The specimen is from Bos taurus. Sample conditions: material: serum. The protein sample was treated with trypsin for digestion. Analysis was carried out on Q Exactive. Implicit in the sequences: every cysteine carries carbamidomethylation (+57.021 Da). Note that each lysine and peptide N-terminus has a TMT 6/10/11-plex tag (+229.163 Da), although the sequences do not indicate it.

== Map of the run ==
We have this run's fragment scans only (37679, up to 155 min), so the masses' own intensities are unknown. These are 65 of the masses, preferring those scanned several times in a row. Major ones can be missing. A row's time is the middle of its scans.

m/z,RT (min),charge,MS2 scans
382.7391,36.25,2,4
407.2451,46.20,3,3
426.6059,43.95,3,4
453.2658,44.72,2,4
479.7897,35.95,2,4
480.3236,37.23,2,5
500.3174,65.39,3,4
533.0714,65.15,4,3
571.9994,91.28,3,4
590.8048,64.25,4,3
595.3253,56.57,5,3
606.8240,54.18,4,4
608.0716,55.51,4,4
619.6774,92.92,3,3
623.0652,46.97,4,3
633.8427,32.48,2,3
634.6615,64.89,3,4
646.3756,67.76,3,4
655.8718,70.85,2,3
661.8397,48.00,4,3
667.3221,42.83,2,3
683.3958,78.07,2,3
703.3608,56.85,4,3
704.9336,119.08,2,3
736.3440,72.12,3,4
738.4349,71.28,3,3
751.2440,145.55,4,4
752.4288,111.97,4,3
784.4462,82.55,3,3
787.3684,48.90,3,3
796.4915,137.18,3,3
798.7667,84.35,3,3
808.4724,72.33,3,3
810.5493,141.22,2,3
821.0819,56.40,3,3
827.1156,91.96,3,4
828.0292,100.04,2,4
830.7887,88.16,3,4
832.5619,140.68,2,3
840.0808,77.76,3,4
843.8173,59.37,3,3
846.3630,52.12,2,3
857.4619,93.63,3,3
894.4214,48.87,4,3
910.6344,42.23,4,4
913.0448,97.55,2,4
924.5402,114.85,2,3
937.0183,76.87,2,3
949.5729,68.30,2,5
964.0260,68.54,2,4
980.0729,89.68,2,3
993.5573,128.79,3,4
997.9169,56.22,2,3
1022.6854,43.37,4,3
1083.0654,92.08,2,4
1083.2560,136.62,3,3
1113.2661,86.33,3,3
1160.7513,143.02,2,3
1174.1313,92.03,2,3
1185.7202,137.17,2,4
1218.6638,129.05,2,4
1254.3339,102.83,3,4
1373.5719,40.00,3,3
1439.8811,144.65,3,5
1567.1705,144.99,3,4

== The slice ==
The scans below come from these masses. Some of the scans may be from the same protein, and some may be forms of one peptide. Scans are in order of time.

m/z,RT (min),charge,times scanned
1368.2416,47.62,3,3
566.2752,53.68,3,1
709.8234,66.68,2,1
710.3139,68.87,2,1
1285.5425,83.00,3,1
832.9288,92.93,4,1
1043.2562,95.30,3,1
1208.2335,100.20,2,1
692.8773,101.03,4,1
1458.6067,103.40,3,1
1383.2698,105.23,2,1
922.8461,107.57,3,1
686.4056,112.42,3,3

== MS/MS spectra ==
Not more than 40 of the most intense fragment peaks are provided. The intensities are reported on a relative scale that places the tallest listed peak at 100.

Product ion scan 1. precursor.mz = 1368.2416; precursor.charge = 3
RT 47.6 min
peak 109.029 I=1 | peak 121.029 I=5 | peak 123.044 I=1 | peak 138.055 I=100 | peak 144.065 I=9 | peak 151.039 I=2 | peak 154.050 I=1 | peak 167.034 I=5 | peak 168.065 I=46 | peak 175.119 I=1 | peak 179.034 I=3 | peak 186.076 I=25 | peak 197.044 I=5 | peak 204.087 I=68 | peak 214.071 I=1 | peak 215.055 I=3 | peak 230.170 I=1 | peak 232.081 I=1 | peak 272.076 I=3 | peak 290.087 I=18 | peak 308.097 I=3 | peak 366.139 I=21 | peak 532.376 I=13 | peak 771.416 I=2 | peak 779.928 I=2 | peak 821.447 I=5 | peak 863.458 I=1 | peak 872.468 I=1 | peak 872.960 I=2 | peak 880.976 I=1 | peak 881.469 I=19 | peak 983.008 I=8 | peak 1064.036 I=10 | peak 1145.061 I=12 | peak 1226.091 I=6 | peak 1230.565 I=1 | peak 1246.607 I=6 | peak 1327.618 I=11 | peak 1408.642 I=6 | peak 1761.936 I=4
Best match: N(+2543.85)ATQHMDKR
Posterior probability: 0.90
Protein: Hemopexin (HPX, Q3SZV7)
Peak annotations:
peak 109.029 I=1 unassigned | peak 121.029 I=5 unassigned | peak 123.044 I=1 unassigned | peak 138.055 I=100 oxonium HexNAc fragment | peak 144.065 I=9 oxonium HexNAc fragment | peak 151.039 I=2 unassigned | peak 154.050 I=1 unassigned | peak 167.034 I=5 unassigned | peak 168.065 I=46 oxonium HexNAc-2H2O | peak 175.119 I=1 y(1) | peak 179.034 I=3 unassigned | peak 186.076 I=25 oxonium HexNAc-H2O | peak 197.044 I=5 unassigned | peak 204.087 I=68 oxonium HexNAc | peak 214.071 I=1 unassigned | peak 215.055 I=3 unassigned | peak 230.170 I=1 whole tag | peak 232.081 I=1 unassigned | peak 272.076 I=3 unassigned | peak 290.087 I=18 oxonium NeuGc-H2O | peak 308.097 I=3 oxonium NeuGc | peak 366.139 I=21 oxonium HexHexNAc | peak 532.376 I=13 y(2) | peak 771.416 I=2 unassigned | peak 779.928 I=2 Y0++ | peak 821.447 I=5 unassigned | peak 863.458 I=1 unassigned | peak 872.468 I=1 unassigned | peak 872.960 I=2 unassigned | peak 880.976 I=1 unassigned | peak 881.469 I=19 Y1++ | peak 983.008 I=8 Y2++ | peak 1064.036 I=10 Y3++ | peak 1145.061 I=12 Y4++ | peak 1226.091 I=6 Y5++ | peak 1230.565 I=1 unassigned | peak 1246.607 I=6 unassigned | peak 1327.618 I=11 unassigned | peak 1408.642 I=6 unassigned | peak 1761.936 I=4 Y1

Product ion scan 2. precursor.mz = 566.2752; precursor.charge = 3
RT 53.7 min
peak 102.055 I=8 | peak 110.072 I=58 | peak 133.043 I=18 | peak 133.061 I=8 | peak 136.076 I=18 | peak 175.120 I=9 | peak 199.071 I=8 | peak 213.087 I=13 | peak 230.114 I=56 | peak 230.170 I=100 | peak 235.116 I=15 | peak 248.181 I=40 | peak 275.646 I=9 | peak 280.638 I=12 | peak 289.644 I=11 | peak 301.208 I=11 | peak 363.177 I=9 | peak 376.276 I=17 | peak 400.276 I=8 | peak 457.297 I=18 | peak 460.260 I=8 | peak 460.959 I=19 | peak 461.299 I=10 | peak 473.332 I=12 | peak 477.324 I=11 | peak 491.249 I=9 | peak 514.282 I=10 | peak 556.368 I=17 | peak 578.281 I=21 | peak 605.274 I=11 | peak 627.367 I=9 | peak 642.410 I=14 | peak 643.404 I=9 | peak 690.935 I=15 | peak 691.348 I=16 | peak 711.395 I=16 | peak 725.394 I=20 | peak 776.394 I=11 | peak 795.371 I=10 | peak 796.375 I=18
Best match: M(+15.99)NSLLGCAPHQHS
Posterior probability: 0.90
Protein: Hemopexin (HPX, Q3SZV7)
Peak annotations:
peak 102.055 I=8 unassigned | peak 110.072 I=58 imm H | peak 133.043 I=18 imm C(cam) | peak 133.061 I=8 unassigned | peak 136.076 I=18 unassigned | peak 175.120 I=9 unassigned | peak 199.071 I=8 unassigned | peak 213.087 I=13 unassigned | peak 230.114 I=56 unassigned | peak 230.170 I=100 whole tag | peak 235.116 I=15 unassigned | peak 248.181 I=40 unassigned | peak 275.646 I=9 unassigned | peak 280.638 I=12 unassigned | peak 289.644 I=11 unassigned | peak 301.208 I=11 unassigned | peak 363.177 I=9 unassigned | peak 376.276 I=17 unassigned | peak 400.276 I=8 unassigned | peak 457.297 I=18 unassigned | peak 460.260 I=8 unassigned | peak 460.959 I=19 unassigned | peak 461.299 I=10 unassigned | peak 473.332 I=12 unassigned | peak 477.324 I=11 unassigned | peak 491.249 I=9 b(2) | peak 514.282 I=10 b(3)-CH4SO | peak 556.368 I=17 unassigned | peak 578.281 I=21 b(3) | peak 605.274 I=11 y(5) | peak 627.367 I=9 b(4)-CH4SO | peak 642.410 I=14 unassigned | peak 643.404 I=9 unassigned | peak 690.935 I=15 unassigned | peak 691.348 I=16 unassigned | peak 711.395 I=16 unassigned | peak 725.394 I=20 unassigned | peak 776.394 I=11 unassigned | peak 795.371 I=10 unassigned | peak 796.375 I=18 b(12)++

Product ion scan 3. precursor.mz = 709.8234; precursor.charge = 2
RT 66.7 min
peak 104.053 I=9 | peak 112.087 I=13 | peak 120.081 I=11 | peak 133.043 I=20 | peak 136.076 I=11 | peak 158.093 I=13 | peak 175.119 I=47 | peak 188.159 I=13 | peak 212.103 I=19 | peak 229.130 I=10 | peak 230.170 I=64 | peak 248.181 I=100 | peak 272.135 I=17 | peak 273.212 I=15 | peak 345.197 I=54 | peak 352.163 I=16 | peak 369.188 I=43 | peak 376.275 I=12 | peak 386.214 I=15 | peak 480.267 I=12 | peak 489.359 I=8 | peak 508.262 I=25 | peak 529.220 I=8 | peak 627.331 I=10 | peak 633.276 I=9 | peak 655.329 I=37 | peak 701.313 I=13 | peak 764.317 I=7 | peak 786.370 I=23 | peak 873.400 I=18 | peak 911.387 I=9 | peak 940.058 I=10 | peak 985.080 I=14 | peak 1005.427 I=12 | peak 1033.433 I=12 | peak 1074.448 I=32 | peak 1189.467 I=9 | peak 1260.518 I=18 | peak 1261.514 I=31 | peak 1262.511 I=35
Best match: DYFMSCPNR
Posterior probability: 0.99
Protein: Hemopexin (HPX, Q3SZV7)
Peak annotations:
peak 104.053 I=9 imm M | peak 112.087 I=13 imm R-NH3 | peak 120.081 I=11 imm F | peak 133.043 I=20 imm C(cam) | peak 136.076 I=11 imm Y | peak 158.093 I=13 y(1)-NH3 | peak 175.119 I=47 y(1) | peak 188.159 I=13 unassigned | peak 212.103 I=19 PN internal | peak 229.130 I=10 unassigned | peak 230.170 I=64 whole tag | peak 248.181 I=100 unassigned | peak 272.135 I=17 y(2)-NH3 | peak 273.212 I=15 unassigned | peak 345.197 I=54 b(1) | peak 352.163 I=16 unassigned | peak 369.188 I=43 y(3)-NH3 | peak 376.275 I=12 unassigned | peak 386.214 I=15 y(3) | peak 480.267 I=12 a(2) | peak 489.359 I=8 unassigned | peak 508.262 I=25 b(2) | peak 529.220 I=8 y(4)-NH3 | peak 627.331 I=10 a(3) | peak 633.276 I=9 y(5) | peak 655.329 I=37 b(3) | peak 701.313 I=13 parent-NH3++ | peak 764.317 I=7 y(6) | peak 786.370 I=23 b(4) | peak 873.400 I=18 b(5) | peak 911.387 I=9 y(7) | peak 940.058 I=10 unassigned | peak 985.080 I=14 unassigned | peak 1005.427 I=12 unassigned | peak 1033.433 I=12 b(6) | peak 1074.448 I=32 y(8) | peak 1189.467 I=9 unassigned | peak 1260.518 I=18 unassigned | peak 1261.514 I=31 unassigned | peak 1262.511 I=35 unassigned

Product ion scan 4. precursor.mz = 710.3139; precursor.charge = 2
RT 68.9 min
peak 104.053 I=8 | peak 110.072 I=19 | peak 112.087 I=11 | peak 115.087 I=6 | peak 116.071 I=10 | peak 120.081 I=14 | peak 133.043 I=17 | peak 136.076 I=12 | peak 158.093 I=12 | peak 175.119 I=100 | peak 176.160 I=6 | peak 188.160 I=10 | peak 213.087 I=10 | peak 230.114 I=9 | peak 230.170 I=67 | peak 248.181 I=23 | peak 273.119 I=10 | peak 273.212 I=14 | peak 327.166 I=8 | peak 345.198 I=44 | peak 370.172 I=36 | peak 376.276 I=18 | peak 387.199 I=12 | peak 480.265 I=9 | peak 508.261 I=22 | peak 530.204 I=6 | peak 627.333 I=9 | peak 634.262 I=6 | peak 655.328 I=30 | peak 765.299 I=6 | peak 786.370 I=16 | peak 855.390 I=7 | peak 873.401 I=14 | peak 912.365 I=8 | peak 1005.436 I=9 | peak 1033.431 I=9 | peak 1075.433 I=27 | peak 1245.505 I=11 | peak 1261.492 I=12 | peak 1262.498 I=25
Against scan 3, this peptide measures about 0.98 Da heavier. Recurring here: that scan's b(1), b(2), b(3), b(4), b(5), b(6) and y(1). Moved by the same mass: scan 3's y(3) to 387.199, y(5) to 634.262, y(6) to 765.299, y(7) to 912.365, y(8) to 1075.433.
Best match: DYFMSCPN(+0.98)R
Posterior probability: 0.99
Protein: Hemopexin (HPX, Q3SZV7)
Peak annotations:
peak 104.053 I=8 imm M | peak 110.072 I=19 unassigned | peak 112.087 I=11 imm R-NH3 | peak 115.087 I=6 unassigned | peak 116.071 I=10 unassigned | peak 120.081 I=14 imm F | peak 133.043 I=17 imm C(cam) | peak 136.076 I=12 imm Y | peak 158.093 I=12 y(1)-NH3 | peak 175.119 I=100 y(1) | peak 176.160 I=6 unassigned | peak 188.160 I=10 unassigned | peak 213.087 I=10 PN(+0.98) internal | peak 230.114 I=9 unassigned | peak 230.170 I=67 whole tag | peak 248.181 I=23 unassigned | peak 273.119 I=10 y(2)-NH3 | peak 273.212 I=14 unassigned | peak 327.166 I=8 unassigned | peak 345.198 I=44 b(1) | peak 370.172 I=36 y(3)-NH3 | peak 376.276 I=18 unassigned | peak 387.199 I=12 y(3) | peak 480.265 I=9 a(2) | peak 508.261 I=22 b(2) | peak 530.204 I=6 y(4)-NH3 | peak 627.333 I=9 a(3) | peak 634.262 I=6 y(5) | peak 655.328 I=30 b(3) | peak 765.299 I=6 y(6) | peak 786.370 I=16 b(4) | peak 855.390 I=7 b(5)-H2O | peak 873.401 I=14 b(5) | peak 912.365 I=8 y(7) | peak 1005.436 I=9 a(6) | peak 1033.431 I=9 b(6) | peak 1075.433 I=27 y(8) | peak 1245.505 I=11 b(8) | peak 1261.492 I=12 unassigned | peak 1262.498 I=25 unassigned

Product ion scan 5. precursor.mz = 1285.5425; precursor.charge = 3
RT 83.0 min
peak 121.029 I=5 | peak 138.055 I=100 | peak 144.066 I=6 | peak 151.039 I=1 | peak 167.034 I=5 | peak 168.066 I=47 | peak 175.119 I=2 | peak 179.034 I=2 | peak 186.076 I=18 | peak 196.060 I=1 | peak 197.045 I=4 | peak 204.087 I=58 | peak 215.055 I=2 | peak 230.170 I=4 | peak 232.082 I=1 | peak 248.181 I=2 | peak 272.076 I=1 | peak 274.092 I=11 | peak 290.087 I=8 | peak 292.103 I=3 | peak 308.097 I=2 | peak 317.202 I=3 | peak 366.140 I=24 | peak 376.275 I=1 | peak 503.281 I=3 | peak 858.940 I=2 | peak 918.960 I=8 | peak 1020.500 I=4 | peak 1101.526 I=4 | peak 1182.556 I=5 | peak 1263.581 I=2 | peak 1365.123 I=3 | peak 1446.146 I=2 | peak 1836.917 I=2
Best match: SWPAVGN(+2220.77)CSSAIR
Posterior probability: 0.90
Protein: Hemopexin (HPX, Q3SZV7)
Peak annotations:
peak 121.029 I=5 unassigned | peak 138.055 I=100 oxonium HexNAc fragment | peak 144.066 I=6 oxonium HexNAc fragment | peak 151.039 I=1 unassigned | peak 167.034 I=5 unassigned | peak 168.066 I=47 oxonium HexNAc-2H2O | peak 175.119 I=2 y(1) | peak 179.034 I=2 unassigned | peak 186.076 I=18 oxonium HexNAc-H2O | peak 196.060 I=1 unassigned | peak 197.045 I=4 unassigned | peak 204.087 I=58 oxonium HexNAc | peak 215.055 I=2 unassigned | peak 230.170 I=4 whole tag | peak 232.082 I=1 unassigned | peak 248.181 I=2 unassigned | peak 272.076 I=1 unassigned | peak 274.092 I=11 oxonium NeuAc-H2O | peak 290.087 I=8 oxonium NeuGc-H2O | peak 292.103 I=3 oxonium NeuAc | peak 308.097 I=2 oxonium NeuGc | peak 317.202 I=3 b(1) | peak 366.140 I=24 oxonium HexHexNAc | peak 376.275 I=1 unassigned | peak 503.281 I=3 b(2) | peak 858.940 I=2 unassigned | peak 918.960 I=8 Y1++ | peak 1020.500 I=4 Y2++ | peak 1101.526 I=4 b(8) | peak 1182.556 I=5 Y4++ | peak 1263.581 I=2 Y5++ | peak 1365.123 I=3 unassigned | peak 1446.146 I=2 unassigned | peak 1836.917 I=2 Y1

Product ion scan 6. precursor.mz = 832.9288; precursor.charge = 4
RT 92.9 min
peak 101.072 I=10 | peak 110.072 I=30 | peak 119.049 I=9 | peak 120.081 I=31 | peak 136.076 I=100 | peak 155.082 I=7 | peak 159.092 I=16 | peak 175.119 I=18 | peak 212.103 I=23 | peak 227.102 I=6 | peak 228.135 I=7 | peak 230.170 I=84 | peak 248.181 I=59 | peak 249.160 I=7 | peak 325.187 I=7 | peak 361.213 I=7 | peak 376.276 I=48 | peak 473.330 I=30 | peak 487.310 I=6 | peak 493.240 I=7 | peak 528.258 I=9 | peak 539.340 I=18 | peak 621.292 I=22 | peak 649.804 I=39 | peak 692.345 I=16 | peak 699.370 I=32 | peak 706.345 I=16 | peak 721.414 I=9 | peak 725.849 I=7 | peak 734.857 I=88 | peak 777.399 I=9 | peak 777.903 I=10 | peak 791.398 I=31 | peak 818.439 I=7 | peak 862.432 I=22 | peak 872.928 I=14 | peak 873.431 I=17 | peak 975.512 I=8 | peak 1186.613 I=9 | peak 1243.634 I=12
Best match: SLGPHSCSAN(+0.98)GLGLYLVQGPNLYCYK isolated at M+1
Posterior probability: 0.90
Protein: Hemopexin (HPX, Q3SZV7)
Peak annotations:
peak 101.072 I=10 imm Q | peak 110.072 I=30 imm H | peak 119.049 I=9 unassigned | peak 120.081 I=31 unassigned | peak 136.076 I=100 imm Y | peak 155.082 I=7 GP internal | peak 159.092 I=16 unassigned | peak 175.119 I=18 unassigned | peak 212.103 I=23 PN internal | peak 227.102 I=6 unassigned | peak 228.135 I=7 VQ internal | peak 230.170 I=84 whole tag | peak 248.181 I=59 unassigned | peak 249.160 I=7 unassigned | peak 325.187 I=7 PNL internal | peak 361.213 I=7 b(5)++ | peak 376.276 I=48 y(1) | peak 473.330 I=30 unassigned | peak 487.310 I=6 b(3) | peak 493.240 I=7 unassigned | peak 528.258 I=9 b(8)++ | peak 539.340 I=18 y(2) | peak 621.292 I=22 b(10)++ | peak 649.804 I=39 b(11)++ | peak 692.345 I=16 unassigned | peak 699.370 I=32 y(3) | peak 706.345 I=16 b(12)++ | peak 721.414 I=9 b(5) | peak 725.849 I=7 b(13)-H2O++ | peak 734.857 I=88 b(13)++ | peak 777.399 I=9 unassigned | peak 777.903 I=10 unassigned | peak 791.398 I=31 b(14)++ | peak 818.439 I=7 unassigned | peak 862.432 I=22 y(4) | peak 872.928 I=14 b(15)++ | peak 873.431 I=17 b(15)++ 13C | peak 975.512 I=8 y(5) | peak 1186.613 I=9 y(7) | peak 1243.634 I=12 y(8)

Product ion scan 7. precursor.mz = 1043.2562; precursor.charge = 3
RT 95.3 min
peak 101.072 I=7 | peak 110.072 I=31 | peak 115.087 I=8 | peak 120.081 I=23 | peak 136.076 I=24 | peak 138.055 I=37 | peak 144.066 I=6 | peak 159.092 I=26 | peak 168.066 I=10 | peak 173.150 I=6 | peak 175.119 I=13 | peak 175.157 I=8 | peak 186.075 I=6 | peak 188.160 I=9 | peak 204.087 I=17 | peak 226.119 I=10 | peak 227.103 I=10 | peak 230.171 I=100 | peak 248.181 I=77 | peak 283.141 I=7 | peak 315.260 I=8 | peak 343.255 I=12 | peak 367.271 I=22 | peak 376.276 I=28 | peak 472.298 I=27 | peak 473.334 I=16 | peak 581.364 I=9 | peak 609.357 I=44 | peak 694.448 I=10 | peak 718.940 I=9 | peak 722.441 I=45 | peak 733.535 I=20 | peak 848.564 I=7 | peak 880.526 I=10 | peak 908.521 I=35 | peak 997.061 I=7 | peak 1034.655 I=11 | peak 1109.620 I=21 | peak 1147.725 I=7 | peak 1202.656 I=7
Best match: IEHLWPQGPSTVDAAFLWDKK isolated at M+2
Posterior probability: 0.99
Protein: Hemopexin (HPX, Q3SZV7)
Peak annotations:
peak 101.072 I=7 imm Q | peak 110.072 I=31 imm H | peak 115.087 I=8 unassigned | peak 120.081 I=23 imm F | peak 136.076 I=24 unassigned | peak 138.055 I=37 unassigned | peak 144.066 I=6 unassigned | peak 159.092 I=26 imm W | peak 168.066 I=10 unassigned | peak 173.150 I=6 unassigned | peak 175.119 I=13 unassigned | peak 175.157 I=8 unassigned | peak 186.075 I=6 unassigned | peak 188.160 I=9 unassigned | peak 204.087 I=17 unassigned | peak 226.119 I=10 PQ internal | peak 227.103 I=10 unassigned | peak 230.171 I=100 whole tag | peak 248.181 I=77 unassigned | peak 283.141 I=7 PQG internal | peak 315.260 I=8 a(1) | peak 343.255 I=12 b(1) | peak 367.271 I=22 y(2)++ | peak 376.276 I=28 y(1) | peak 472.298 I=27 b(2) | peak 473.334 I=16 unassigned | peak 581.364 I=9 a(3) | peak 609.357 I=44 b(3) | peak 694.448 I=10 a(4) | peak 718.940 I=9 y(8)++ | peak 722.441 I=45 b(4) | peak 733.535 I=20 y(2) | peak 848.564 I=7 y(3) | peak 880.526 I=10 a(5) | peak 908.521 I=35 b(5) | peak 997.061 I=7 y(14)++ | peak 1034.655 I=11 unassigned | peak 1109.620 I=21 y(16)++ | peak 1147.725 I=7 y(5) | peak 1202.656 I=7 y(17)++

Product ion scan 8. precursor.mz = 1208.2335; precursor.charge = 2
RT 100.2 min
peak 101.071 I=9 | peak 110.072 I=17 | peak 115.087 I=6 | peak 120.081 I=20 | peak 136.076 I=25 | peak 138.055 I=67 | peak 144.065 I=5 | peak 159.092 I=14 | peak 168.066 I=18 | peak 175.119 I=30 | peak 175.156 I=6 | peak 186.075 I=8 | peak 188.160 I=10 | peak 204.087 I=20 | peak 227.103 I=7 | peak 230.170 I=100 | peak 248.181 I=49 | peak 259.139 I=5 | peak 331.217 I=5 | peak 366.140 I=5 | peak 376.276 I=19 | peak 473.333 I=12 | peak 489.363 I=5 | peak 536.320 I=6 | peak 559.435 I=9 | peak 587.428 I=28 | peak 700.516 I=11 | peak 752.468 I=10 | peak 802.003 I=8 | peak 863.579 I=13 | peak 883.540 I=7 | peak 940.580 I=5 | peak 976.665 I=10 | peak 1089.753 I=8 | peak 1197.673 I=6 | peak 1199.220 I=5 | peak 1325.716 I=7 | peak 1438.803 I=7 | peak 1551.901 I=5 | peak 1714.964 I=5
Best match: KLYLIQGTQVYIFLTR isolated at M+1
Posterior probability: 0.99
Protein: Hemopexin (HPX, Q3SZV7)
Peak annotations:
peak 101.071 I=9 imm Q | peak 110.072 I=17 unassigned | peak 115.087 I=6 unassigned | peak 120.081 I=20 imm F | peak 136.076 I=25 imm Y | peak 138.055 I=67 unassigned | peak 144.065 I=5 unassigned | peak 159.092 I=14 unassigned | peak 168.066 I=18 unassigned | peak 175.119 I=30 y(1) | peak 175.156 I=6 unassigned | peak 186.075 I=8 unassigned | peak 188.160 I=10 unassigned | peak 204.087 I=20 unassigned | peak 227.103 I=7 unassigned | peak 230.170 I=100 whole tag | peak 248.181 I=49 unassigned | peak 259.139 I=5 y(2)-NH3 | peak 331.217 I=5 unassigned | peak 366.140 I=5 unassigned | peak 376.276 I=19 unassigned | peak 473.333 I=12 unassigned | peak 489.363 I=5 unassigned | peak 536.320 I=6 y(4) | peak 559.435 I=9 a(1) | peak 587.428 I=28 b(1) | peak 700.516 I=11 b(2) | peak 752.468 I=10 b(9)++ | peak 802.003 I=8 b(10)++ | peak 863.579 I=13 b(3) | peak 883.540 I=7 b(11)++ | peak 940.580 I=5 unassigned | peak 976.665 I=10 b(4) | peak 1089.753 I=8 b(5) | peak 1197.673 I=6 y(10) | peak 1199.220 I=5 parent-NH3++ | peak 1325.716 I=7 y(11) | peak 1438.803 I=7 y(12) | peak 1551.901 I=5 y(13) | peak 1714.964 I=5 y(14)

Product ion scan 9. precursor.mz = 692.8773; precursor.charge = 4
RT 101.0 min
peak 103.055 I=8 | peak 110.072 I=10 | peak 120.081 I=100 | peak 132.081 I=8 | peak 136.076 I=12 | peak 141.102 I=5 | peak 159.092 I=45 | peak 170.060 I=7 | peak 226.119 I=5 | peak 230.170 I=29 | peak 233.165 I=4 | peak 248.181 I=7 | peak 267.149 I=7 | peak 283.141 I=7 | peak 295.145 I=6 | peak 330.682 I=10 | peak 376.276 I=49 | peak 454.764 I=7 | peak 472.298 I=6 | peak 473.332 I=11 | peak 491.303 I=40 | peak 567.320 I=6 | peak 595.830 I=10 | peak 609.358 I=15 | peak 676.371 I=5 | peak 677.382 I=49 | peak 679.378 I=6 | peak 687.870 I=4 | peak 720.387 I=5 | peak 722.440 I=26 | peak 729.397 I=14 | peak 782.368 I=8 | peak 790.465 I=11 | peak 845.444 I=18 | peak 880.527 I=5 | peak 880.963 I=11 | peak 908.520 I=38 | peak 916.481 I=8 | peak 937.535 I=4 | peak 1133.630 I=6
Best match: IEHLWPQGPSTVDAAFLWDK
Posterior probability: 0.99
Protein: Hemopexin (HPX, Q3SZV7)
Peak annotations:
peak 103.055 I=8 unassigned | peak 110.072 I=10 imm H | peak 120.081 I=100 imm F | peak 132.081 I=8 unassigned | peak 136.076 I=12 unassigned | peak 141.102 I=5 unassigned | peak 159.092 I=45 imm W | peak 170.060 I=7 unassigned | peak 226.119 I=5 PQ internal | peak 230.170 I=29 whole tag | peak 233.165 I=4 unassigned | peak 248.181 I=7 unassigned | peak 267.149 I=7 unassigned | peak 283.141 I=7 PQG internal | peak 295.145 I=6 unassigned | peak 330.682 I=10 y(3)-NH3++ | peak 376.276 I=49 y(1) | peak 454.764 I=7 b(5)++ | peak 472.298 I=6 b(2) | peak 473.332 I=11 unassigned | peak 491.303 I=40 y(2) | peak 567.320 I=6 b(7)++ | peak 595.830 I=10 b(8)++ | peak 609.358 I=15 b(3) | peak 676.371 I=5 unassigned | peak 677.382 I=49 y(3) | peak 679.378 I=6 unassigned | peak 687.870 I=4 b(10)++ | peak 720.387 I=5 unassigned | peak 722.440 I=26 b(4) | peak 729.397 I=14 b(11)-H2O++ | peak 782.368 I=8 unassigned | peak 790.465 I=11 y(4) | peak 845.444 I=18 b(13)++ | peak 880.527 I=5 a(5) | peak 880.963 I=11 b(14)++ | peak 908.520 I=38 b(5) | peak 916.481 I=8 b(15)++ | peak 937.535 I=4 y(5) | peak 1133.630 I=6 b(7)

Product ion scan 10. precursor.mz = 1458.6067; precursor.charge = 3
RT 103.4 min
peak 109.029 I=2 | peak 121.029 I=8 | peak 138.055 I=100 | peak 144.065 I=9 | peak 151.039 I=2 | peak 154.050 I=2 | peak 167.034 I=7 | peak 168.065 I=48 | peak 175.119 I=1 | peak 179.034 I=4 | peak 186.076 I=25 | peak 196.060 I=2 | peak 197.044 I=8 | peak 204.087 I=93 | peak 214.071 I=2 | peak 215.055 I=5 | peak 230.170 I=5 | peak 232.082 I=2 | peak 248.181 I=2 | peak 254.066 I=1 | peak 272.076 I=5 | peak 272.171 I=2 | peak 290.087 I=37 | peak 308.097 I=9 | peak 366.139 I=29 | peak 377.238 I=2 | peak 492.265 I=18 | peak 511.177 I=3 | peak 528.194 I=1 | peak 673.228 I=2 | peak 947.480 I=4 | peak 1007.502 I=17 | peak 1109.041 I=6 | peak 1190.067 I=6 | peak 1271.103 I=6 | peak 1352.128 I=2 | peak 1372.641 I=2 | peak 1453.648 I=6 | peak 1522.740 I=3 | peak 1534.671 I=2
Best match: FDPVTGEVN(+2560.87)STYPR isolated at M+2
Posterior probability: 0.90
Protein: Hemopexin (HPX, Q3SZV7)
Peak annotations:
peak 109.029 I=2 unassigned | peak 121.029 I=8 unassigned | peak 138.055 I=100 oxonium HexNAc fragment | peak 144.065 I=9 oxonium HexNAc fragment | peak 151.039 I=2 unassigned | peak 154.050 I=2 unassigned | peak 167.034 I=7 unassigned | peak 168.065 I=48 oxonium HexNAc-2H2O | peak 175.119 I=1 y(1) | peak 179.034 I=4 unassigned | peak 186.076 I=25 oxonium HexNAc-H2O | peak 196.060 I=2 unassigned | peak 197.044 I=8 unassigned | peak 204.087 I=93 oxonium HexNAc | peak 214.071 I=2 unassigned | peak 215.055 I=5 unassigned | peak 230.170 I=5 whole tag | peak 232.082 I=2 unassigned | peak 248.181 I=2 unassigned | peak 254.066 I=1 unassigned | peak 272.076 I=5 unassigned | peak 272.171 I=2 y(2) | peak 290.087 I=37 oxonium NeuGc-H2O | peak 308.097 I=9 oxonium NeuGc | peak 366.139 I=29 oxonium HexHexNAc | peak 377.238 I=2 b(1) | peak 492.265 I=18 b(2) | peak 511.177 I=3 unassigned | peak 528.194 I=1 oxonium Hex2HexNAc | peak 673.228 I=2 unassigned | peak 947.480 I=4 unassigned | peak 1007.502 I=17 Y1++ | peak 1109.041 I=6 Y2++ | peak 1190.067 I=6 Y3++ | peak 1271.103 I=6 Y4++ | peak 1352.128 I=2 Y5++ | peak 1372.641 I=2 unassigned | peak 1453.648 I=6 unassigned | peak 1522.740 I=3 b(12)-NH3 | peak 1534.671 I=2 unassigned

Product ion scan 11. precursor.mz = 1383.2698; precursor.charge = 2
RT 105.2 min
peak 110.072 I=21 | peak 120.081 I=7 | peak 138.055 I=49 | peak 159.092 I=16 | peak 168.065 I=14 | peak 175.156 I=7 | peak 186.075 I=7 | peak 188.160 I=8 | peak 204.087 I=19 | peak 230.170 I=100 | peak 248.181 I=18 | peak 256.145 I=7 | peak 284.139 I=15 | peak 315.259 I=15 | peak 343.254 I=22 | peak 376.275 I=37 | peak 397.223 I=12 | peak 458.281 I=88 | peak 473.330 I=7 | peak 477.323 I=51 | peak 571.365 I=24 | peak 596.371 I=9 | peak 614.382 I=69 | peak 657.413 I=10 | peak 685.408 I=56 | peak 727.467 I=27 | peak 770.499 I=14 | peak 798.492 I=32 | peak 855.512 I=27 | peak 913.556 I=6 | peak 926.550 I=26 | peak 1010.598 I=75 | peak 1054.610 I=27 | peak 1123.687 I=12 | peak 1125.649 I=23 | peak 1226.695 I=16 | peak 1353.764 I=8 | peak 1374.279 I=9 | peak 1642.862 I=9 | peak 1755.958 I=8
Best match: LDLNLGAQATWTELPWLHTK
Posterior probability: 0.99
Protein: Hemopexin (HPX, Q3SZV7)
Peak annotations:
peak 110.072 I=21 imm H | peak 120.081 I=7 unassigned | peak 138.055 I=49 unassigned | peak 159.092 I=16 imm W | peak 168.065 I=14 unassigned | peak 175.156 I=7 unassigned | peak 186.075 I=7 unassigned | peak 188.160 I=8 unassigned | peak 204.087 I=19 unassigned | peak 230.170 I=100 whole tag | peak 248.181 I=18 unassigned | peak 256.145 I=7 PW-CO internal | peak 284.139 I=15 PW internal | peak 315.259 I=15 a(1) | peak 343.254 I=22 b(1) | peak 376.275 I=37 y(1) | peak 397.223 I=12 LPW internal | peak 458.281 I=88 b(2) | peak 473.330 I=7 unassigned | peak 477.323 I=51 y(2) | peak 571.365 I=24 b(3) | peak 596.371 I=9 y(3)-H2O | peak 614.382 I=69 y(3) | peak 657.413 I=10 a(4) | peak 685.408 I=56 b(4) | peak 727.467 I=27 y(4) | peak 770.499 I=14 a(5) | peak 798.492 I=32 b(5) | peak 855.512 I=27 b(6) | peak 913.556 I=6 unassigned | peak 926.550 I=26 b(7) | peak 1010.598 I=75 y(6) | peak 1054.610 I=27 b(8) | peak 1123.687 I=12 y(7) | peak 1125.649 I=23 b(9) | peak 1226.695 I=16 b(10) | peak 1353.764 I=8 y(9) | peak 1374.279 I=9 parent-H2O++ | peak 1642.862 I=9 b(13) | peak 1755.958 I=8 b(14)

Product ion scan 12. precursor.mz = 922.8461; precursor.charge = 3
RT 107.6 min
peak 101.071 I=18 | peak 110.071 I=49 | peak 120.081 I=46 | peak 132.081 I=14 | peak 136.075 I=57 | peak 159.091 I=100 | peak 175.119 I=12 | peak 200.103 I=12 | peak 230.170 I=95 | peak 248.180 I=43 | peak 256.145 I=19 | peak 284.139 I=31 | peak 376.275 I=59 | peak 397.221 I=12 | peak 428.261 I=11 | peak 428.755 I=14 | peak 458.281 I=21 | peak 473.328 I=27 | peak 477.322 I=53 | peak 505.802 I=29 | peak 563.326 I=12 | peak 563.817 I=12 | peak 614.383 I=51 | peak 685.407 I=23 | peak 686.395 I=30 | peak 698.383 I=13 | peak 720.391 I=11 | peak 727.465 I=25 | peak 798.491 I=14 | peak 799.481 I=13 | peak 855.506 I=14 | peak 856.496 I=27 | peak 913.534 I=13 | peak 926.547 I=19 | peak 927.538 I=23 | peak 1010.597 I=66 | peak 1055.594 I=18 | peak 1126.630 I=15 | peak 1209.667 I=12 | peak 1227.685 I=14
Relative to scan 11, this peptide measures about 0.99 Da heavier. Recurring here: scan 11's b(2), y(1), y(2), y(3), y(4) and y(6). Shifted by that mass: scan 11's b(4) to 686.395, b(5) to 799.481, b(6) to 856.496, b(7) to 927.538, b(8) to 1055.594.
Best match: LDLN(+0.98)LGAQATWTELPWLHTK
Posterior probability: 0.65
Runners-up: LDLNLGAQ(+0.98)ATWTELPWLHTK (0.35)
Protein: Hemopexin (HPX, Q3SZV7)
Peak annotations for the leading candidate:
peak 101.071 I=18 imm Q | peak 110.071 I=49 imm H | peak 120.081 I=46 unassigned | peak 132.081 I=14 unassigned | peak 136.075 I=57 unassigned | peak 159.091 I=100 imm W | peak 175.119 I=12 unassigned | peak 200.103 I=12 AQ internal | peak 230.170 I=95 whole tag | peak 248.180 I=43 unassigned | peak 256.145 I=19 PW-CO internal | peak 284.139 I=31 PW internal | peak 376.275 I=59 y(1) | peak 397.221 I=12 LPW internal | peak 428.261 I=11 unassigned | peak 428.755 I=14 unassigned | peak 458.281 I=21 b(2) | peak 473.328 I=27 unassigned | peak 477.322 I=53 y(2) | peak 505.802 I=29 y(6)++ | peak 563.326 I=12 unassigned | peak 563.817 I=12 unassigned | peak 614.383 I=51 y(3) | peak 685.407 I=23 unassigned | peak 686.395 I=30 b(4) | peak 698.383 I=13 unassigned | peak 720.391 I=11 unassigned | peak 727.465 I=25 y(4) | peak 798.491 I=14 unassigned | peak 799.481 I=13 b(5) | peak 855.506 I=14 unassigned | peak 856.496 I=27 b(6) | peak 913.534 I=13 unassigned | peak 926.547 I=19 unassigned | peak 927.538 I=23 b(7) | peak 1010.597 I=66 y(6) | peak 1055.594 I=18 b(8) | peak 1126.630 I=15 b(9) | peak 1209.667 I=12 b(10)-H2O | peak 1227.685 I=14 b(10)

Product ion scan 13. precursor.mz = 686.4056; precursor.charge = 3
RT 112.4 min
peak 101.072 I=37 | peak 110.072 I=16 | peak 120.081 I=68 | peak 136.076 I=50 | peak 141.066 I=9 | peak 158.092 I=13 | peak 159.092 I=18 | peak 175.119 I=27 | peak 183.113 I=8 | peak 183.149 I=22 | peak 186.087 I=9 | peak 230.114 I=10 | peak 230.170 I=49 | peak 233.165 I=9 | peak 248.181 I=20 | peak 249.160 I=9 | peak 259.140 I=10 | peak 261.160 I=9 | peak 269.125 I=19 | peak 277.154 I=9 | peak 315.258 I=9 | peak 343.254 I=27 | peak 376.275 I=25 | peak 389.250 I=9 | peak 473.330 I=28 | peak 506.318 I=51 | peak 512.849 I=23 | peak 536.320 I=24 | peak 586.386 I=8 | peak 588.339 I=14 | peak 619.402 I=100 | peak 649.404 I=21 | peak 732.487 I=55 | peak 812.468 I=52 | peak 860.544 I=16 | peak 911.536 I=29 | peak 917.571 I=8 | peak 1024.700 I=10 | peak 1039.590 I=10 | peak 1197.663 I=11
Best match: LYLIQGTQVYIFLTR
Posterior probability: 0.99
Protein: Hemopexin (HPX, Q3SZV7)
Peak annotations:
peak 101.072 I=37 imm Q | peak 110.072 I=16 unassigned | peak 120.081 I=68 imm F | peak 136.076 I=50 imm Y | peak 141.066 I=9 unassigned | peak 158.092 I=13 y(1)-NH3 | peak 159.092 I=18 unassigned | peak 175.119 I=27 y(1) | peak 183.113 I=8 unassigned | peak 183.149 I=22 unassigned | peak 186.087 I=9 QG internal | peak 230.114 I=10 TQ internal | peak 230.170 I=49 whole tag | peak 233.165 I=9 IF-CO internal | peak 248.181 I=20 unassigned | peak 249.160 I=9 YL-CO internal | peak 259.140 I=10 y(2)-NH3 | peak 261.160 I=9 IF internal | peak 269.125 I=19 unassigned | peak 277.154 I=9 YL internal | peak 315.258 I=9 a(1) | peak 343.254 I=27 b(1) | peak 376.275 I=25 unassigned | peak 389.250 I=9 y(3) | peak 473.330 I=28 unassigned | peak 506.318 I=51 b(2) | peak 512.849 I=23 unassigned | peak 536.320 I=24 y(4) | peak 586.386 I=8 unassigned | peak 588.339 I=14 unassigned | peak 619.402 I=100 b(3) | peak 649.404 I=21 y(5) | peak 732.487 I=55 b(4) | peak 812.468 I=52 y(6) | peak 860.544 I=16 b(5) | peak 911.536 I=29 y(7) | peak 917.571 I=8 b(6) | peak 1024.700 I=10 unassigned | peak 1039.590 I=10 y(8) | peak 1197.663 I=11 y(10)

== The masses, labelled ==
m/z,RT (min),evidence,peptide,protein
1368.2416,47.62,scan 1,N(+2543.85)ATQHMDKR,HPX
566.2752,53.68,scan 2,M(+15.99)NSLLGCAPHQHS,HPX
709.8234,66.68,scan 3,DYFMSCPNR,HPX
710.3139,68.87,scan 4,DYFMSCPN(+0.98)R,HPX
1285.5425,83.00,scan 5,SWPAVGN(+2220.77)CSSAIR,HPX
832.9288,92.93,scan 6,SLGPHSCSAN(+0.98)GLGLYLVQGPNLYCYK isolated at M+1,HPX
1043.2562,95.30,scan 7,IEHLWPQGPSTVDAAFLWDKK isolated at M+2,HPX
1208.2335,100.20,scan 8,KLYLIQGTQVYIFLTR isolated at M+1,HPX
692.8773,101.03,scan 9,IEHLWPQGPSTVDAAFLWDK,HPX
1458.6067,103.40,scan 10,FDPVTGEVN(+2560.87)STYPR isolated at M+2,HPX
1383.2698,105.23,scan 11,LDLNLGAQATWTELPWLHTK,HPX
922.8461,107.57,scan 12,LDLN(+0.98)LGAQATWTELPWLHTK (site uncertain),HPX
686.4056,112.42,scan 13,LYLIQGTQVYIFLTR,HPX

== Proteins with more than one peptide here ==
- Scans 1, 2, 3, 4, 5, 6, 7, 8, 9, 10, 11, 12 and 13: 11 peptides of Hemopexin (HPX, Q3SZV7). These scans cover residues 182-194, 210-223, 227-235, 241-249, 290-325, 376-395, 405-430 and 447-459 of its 459 residues.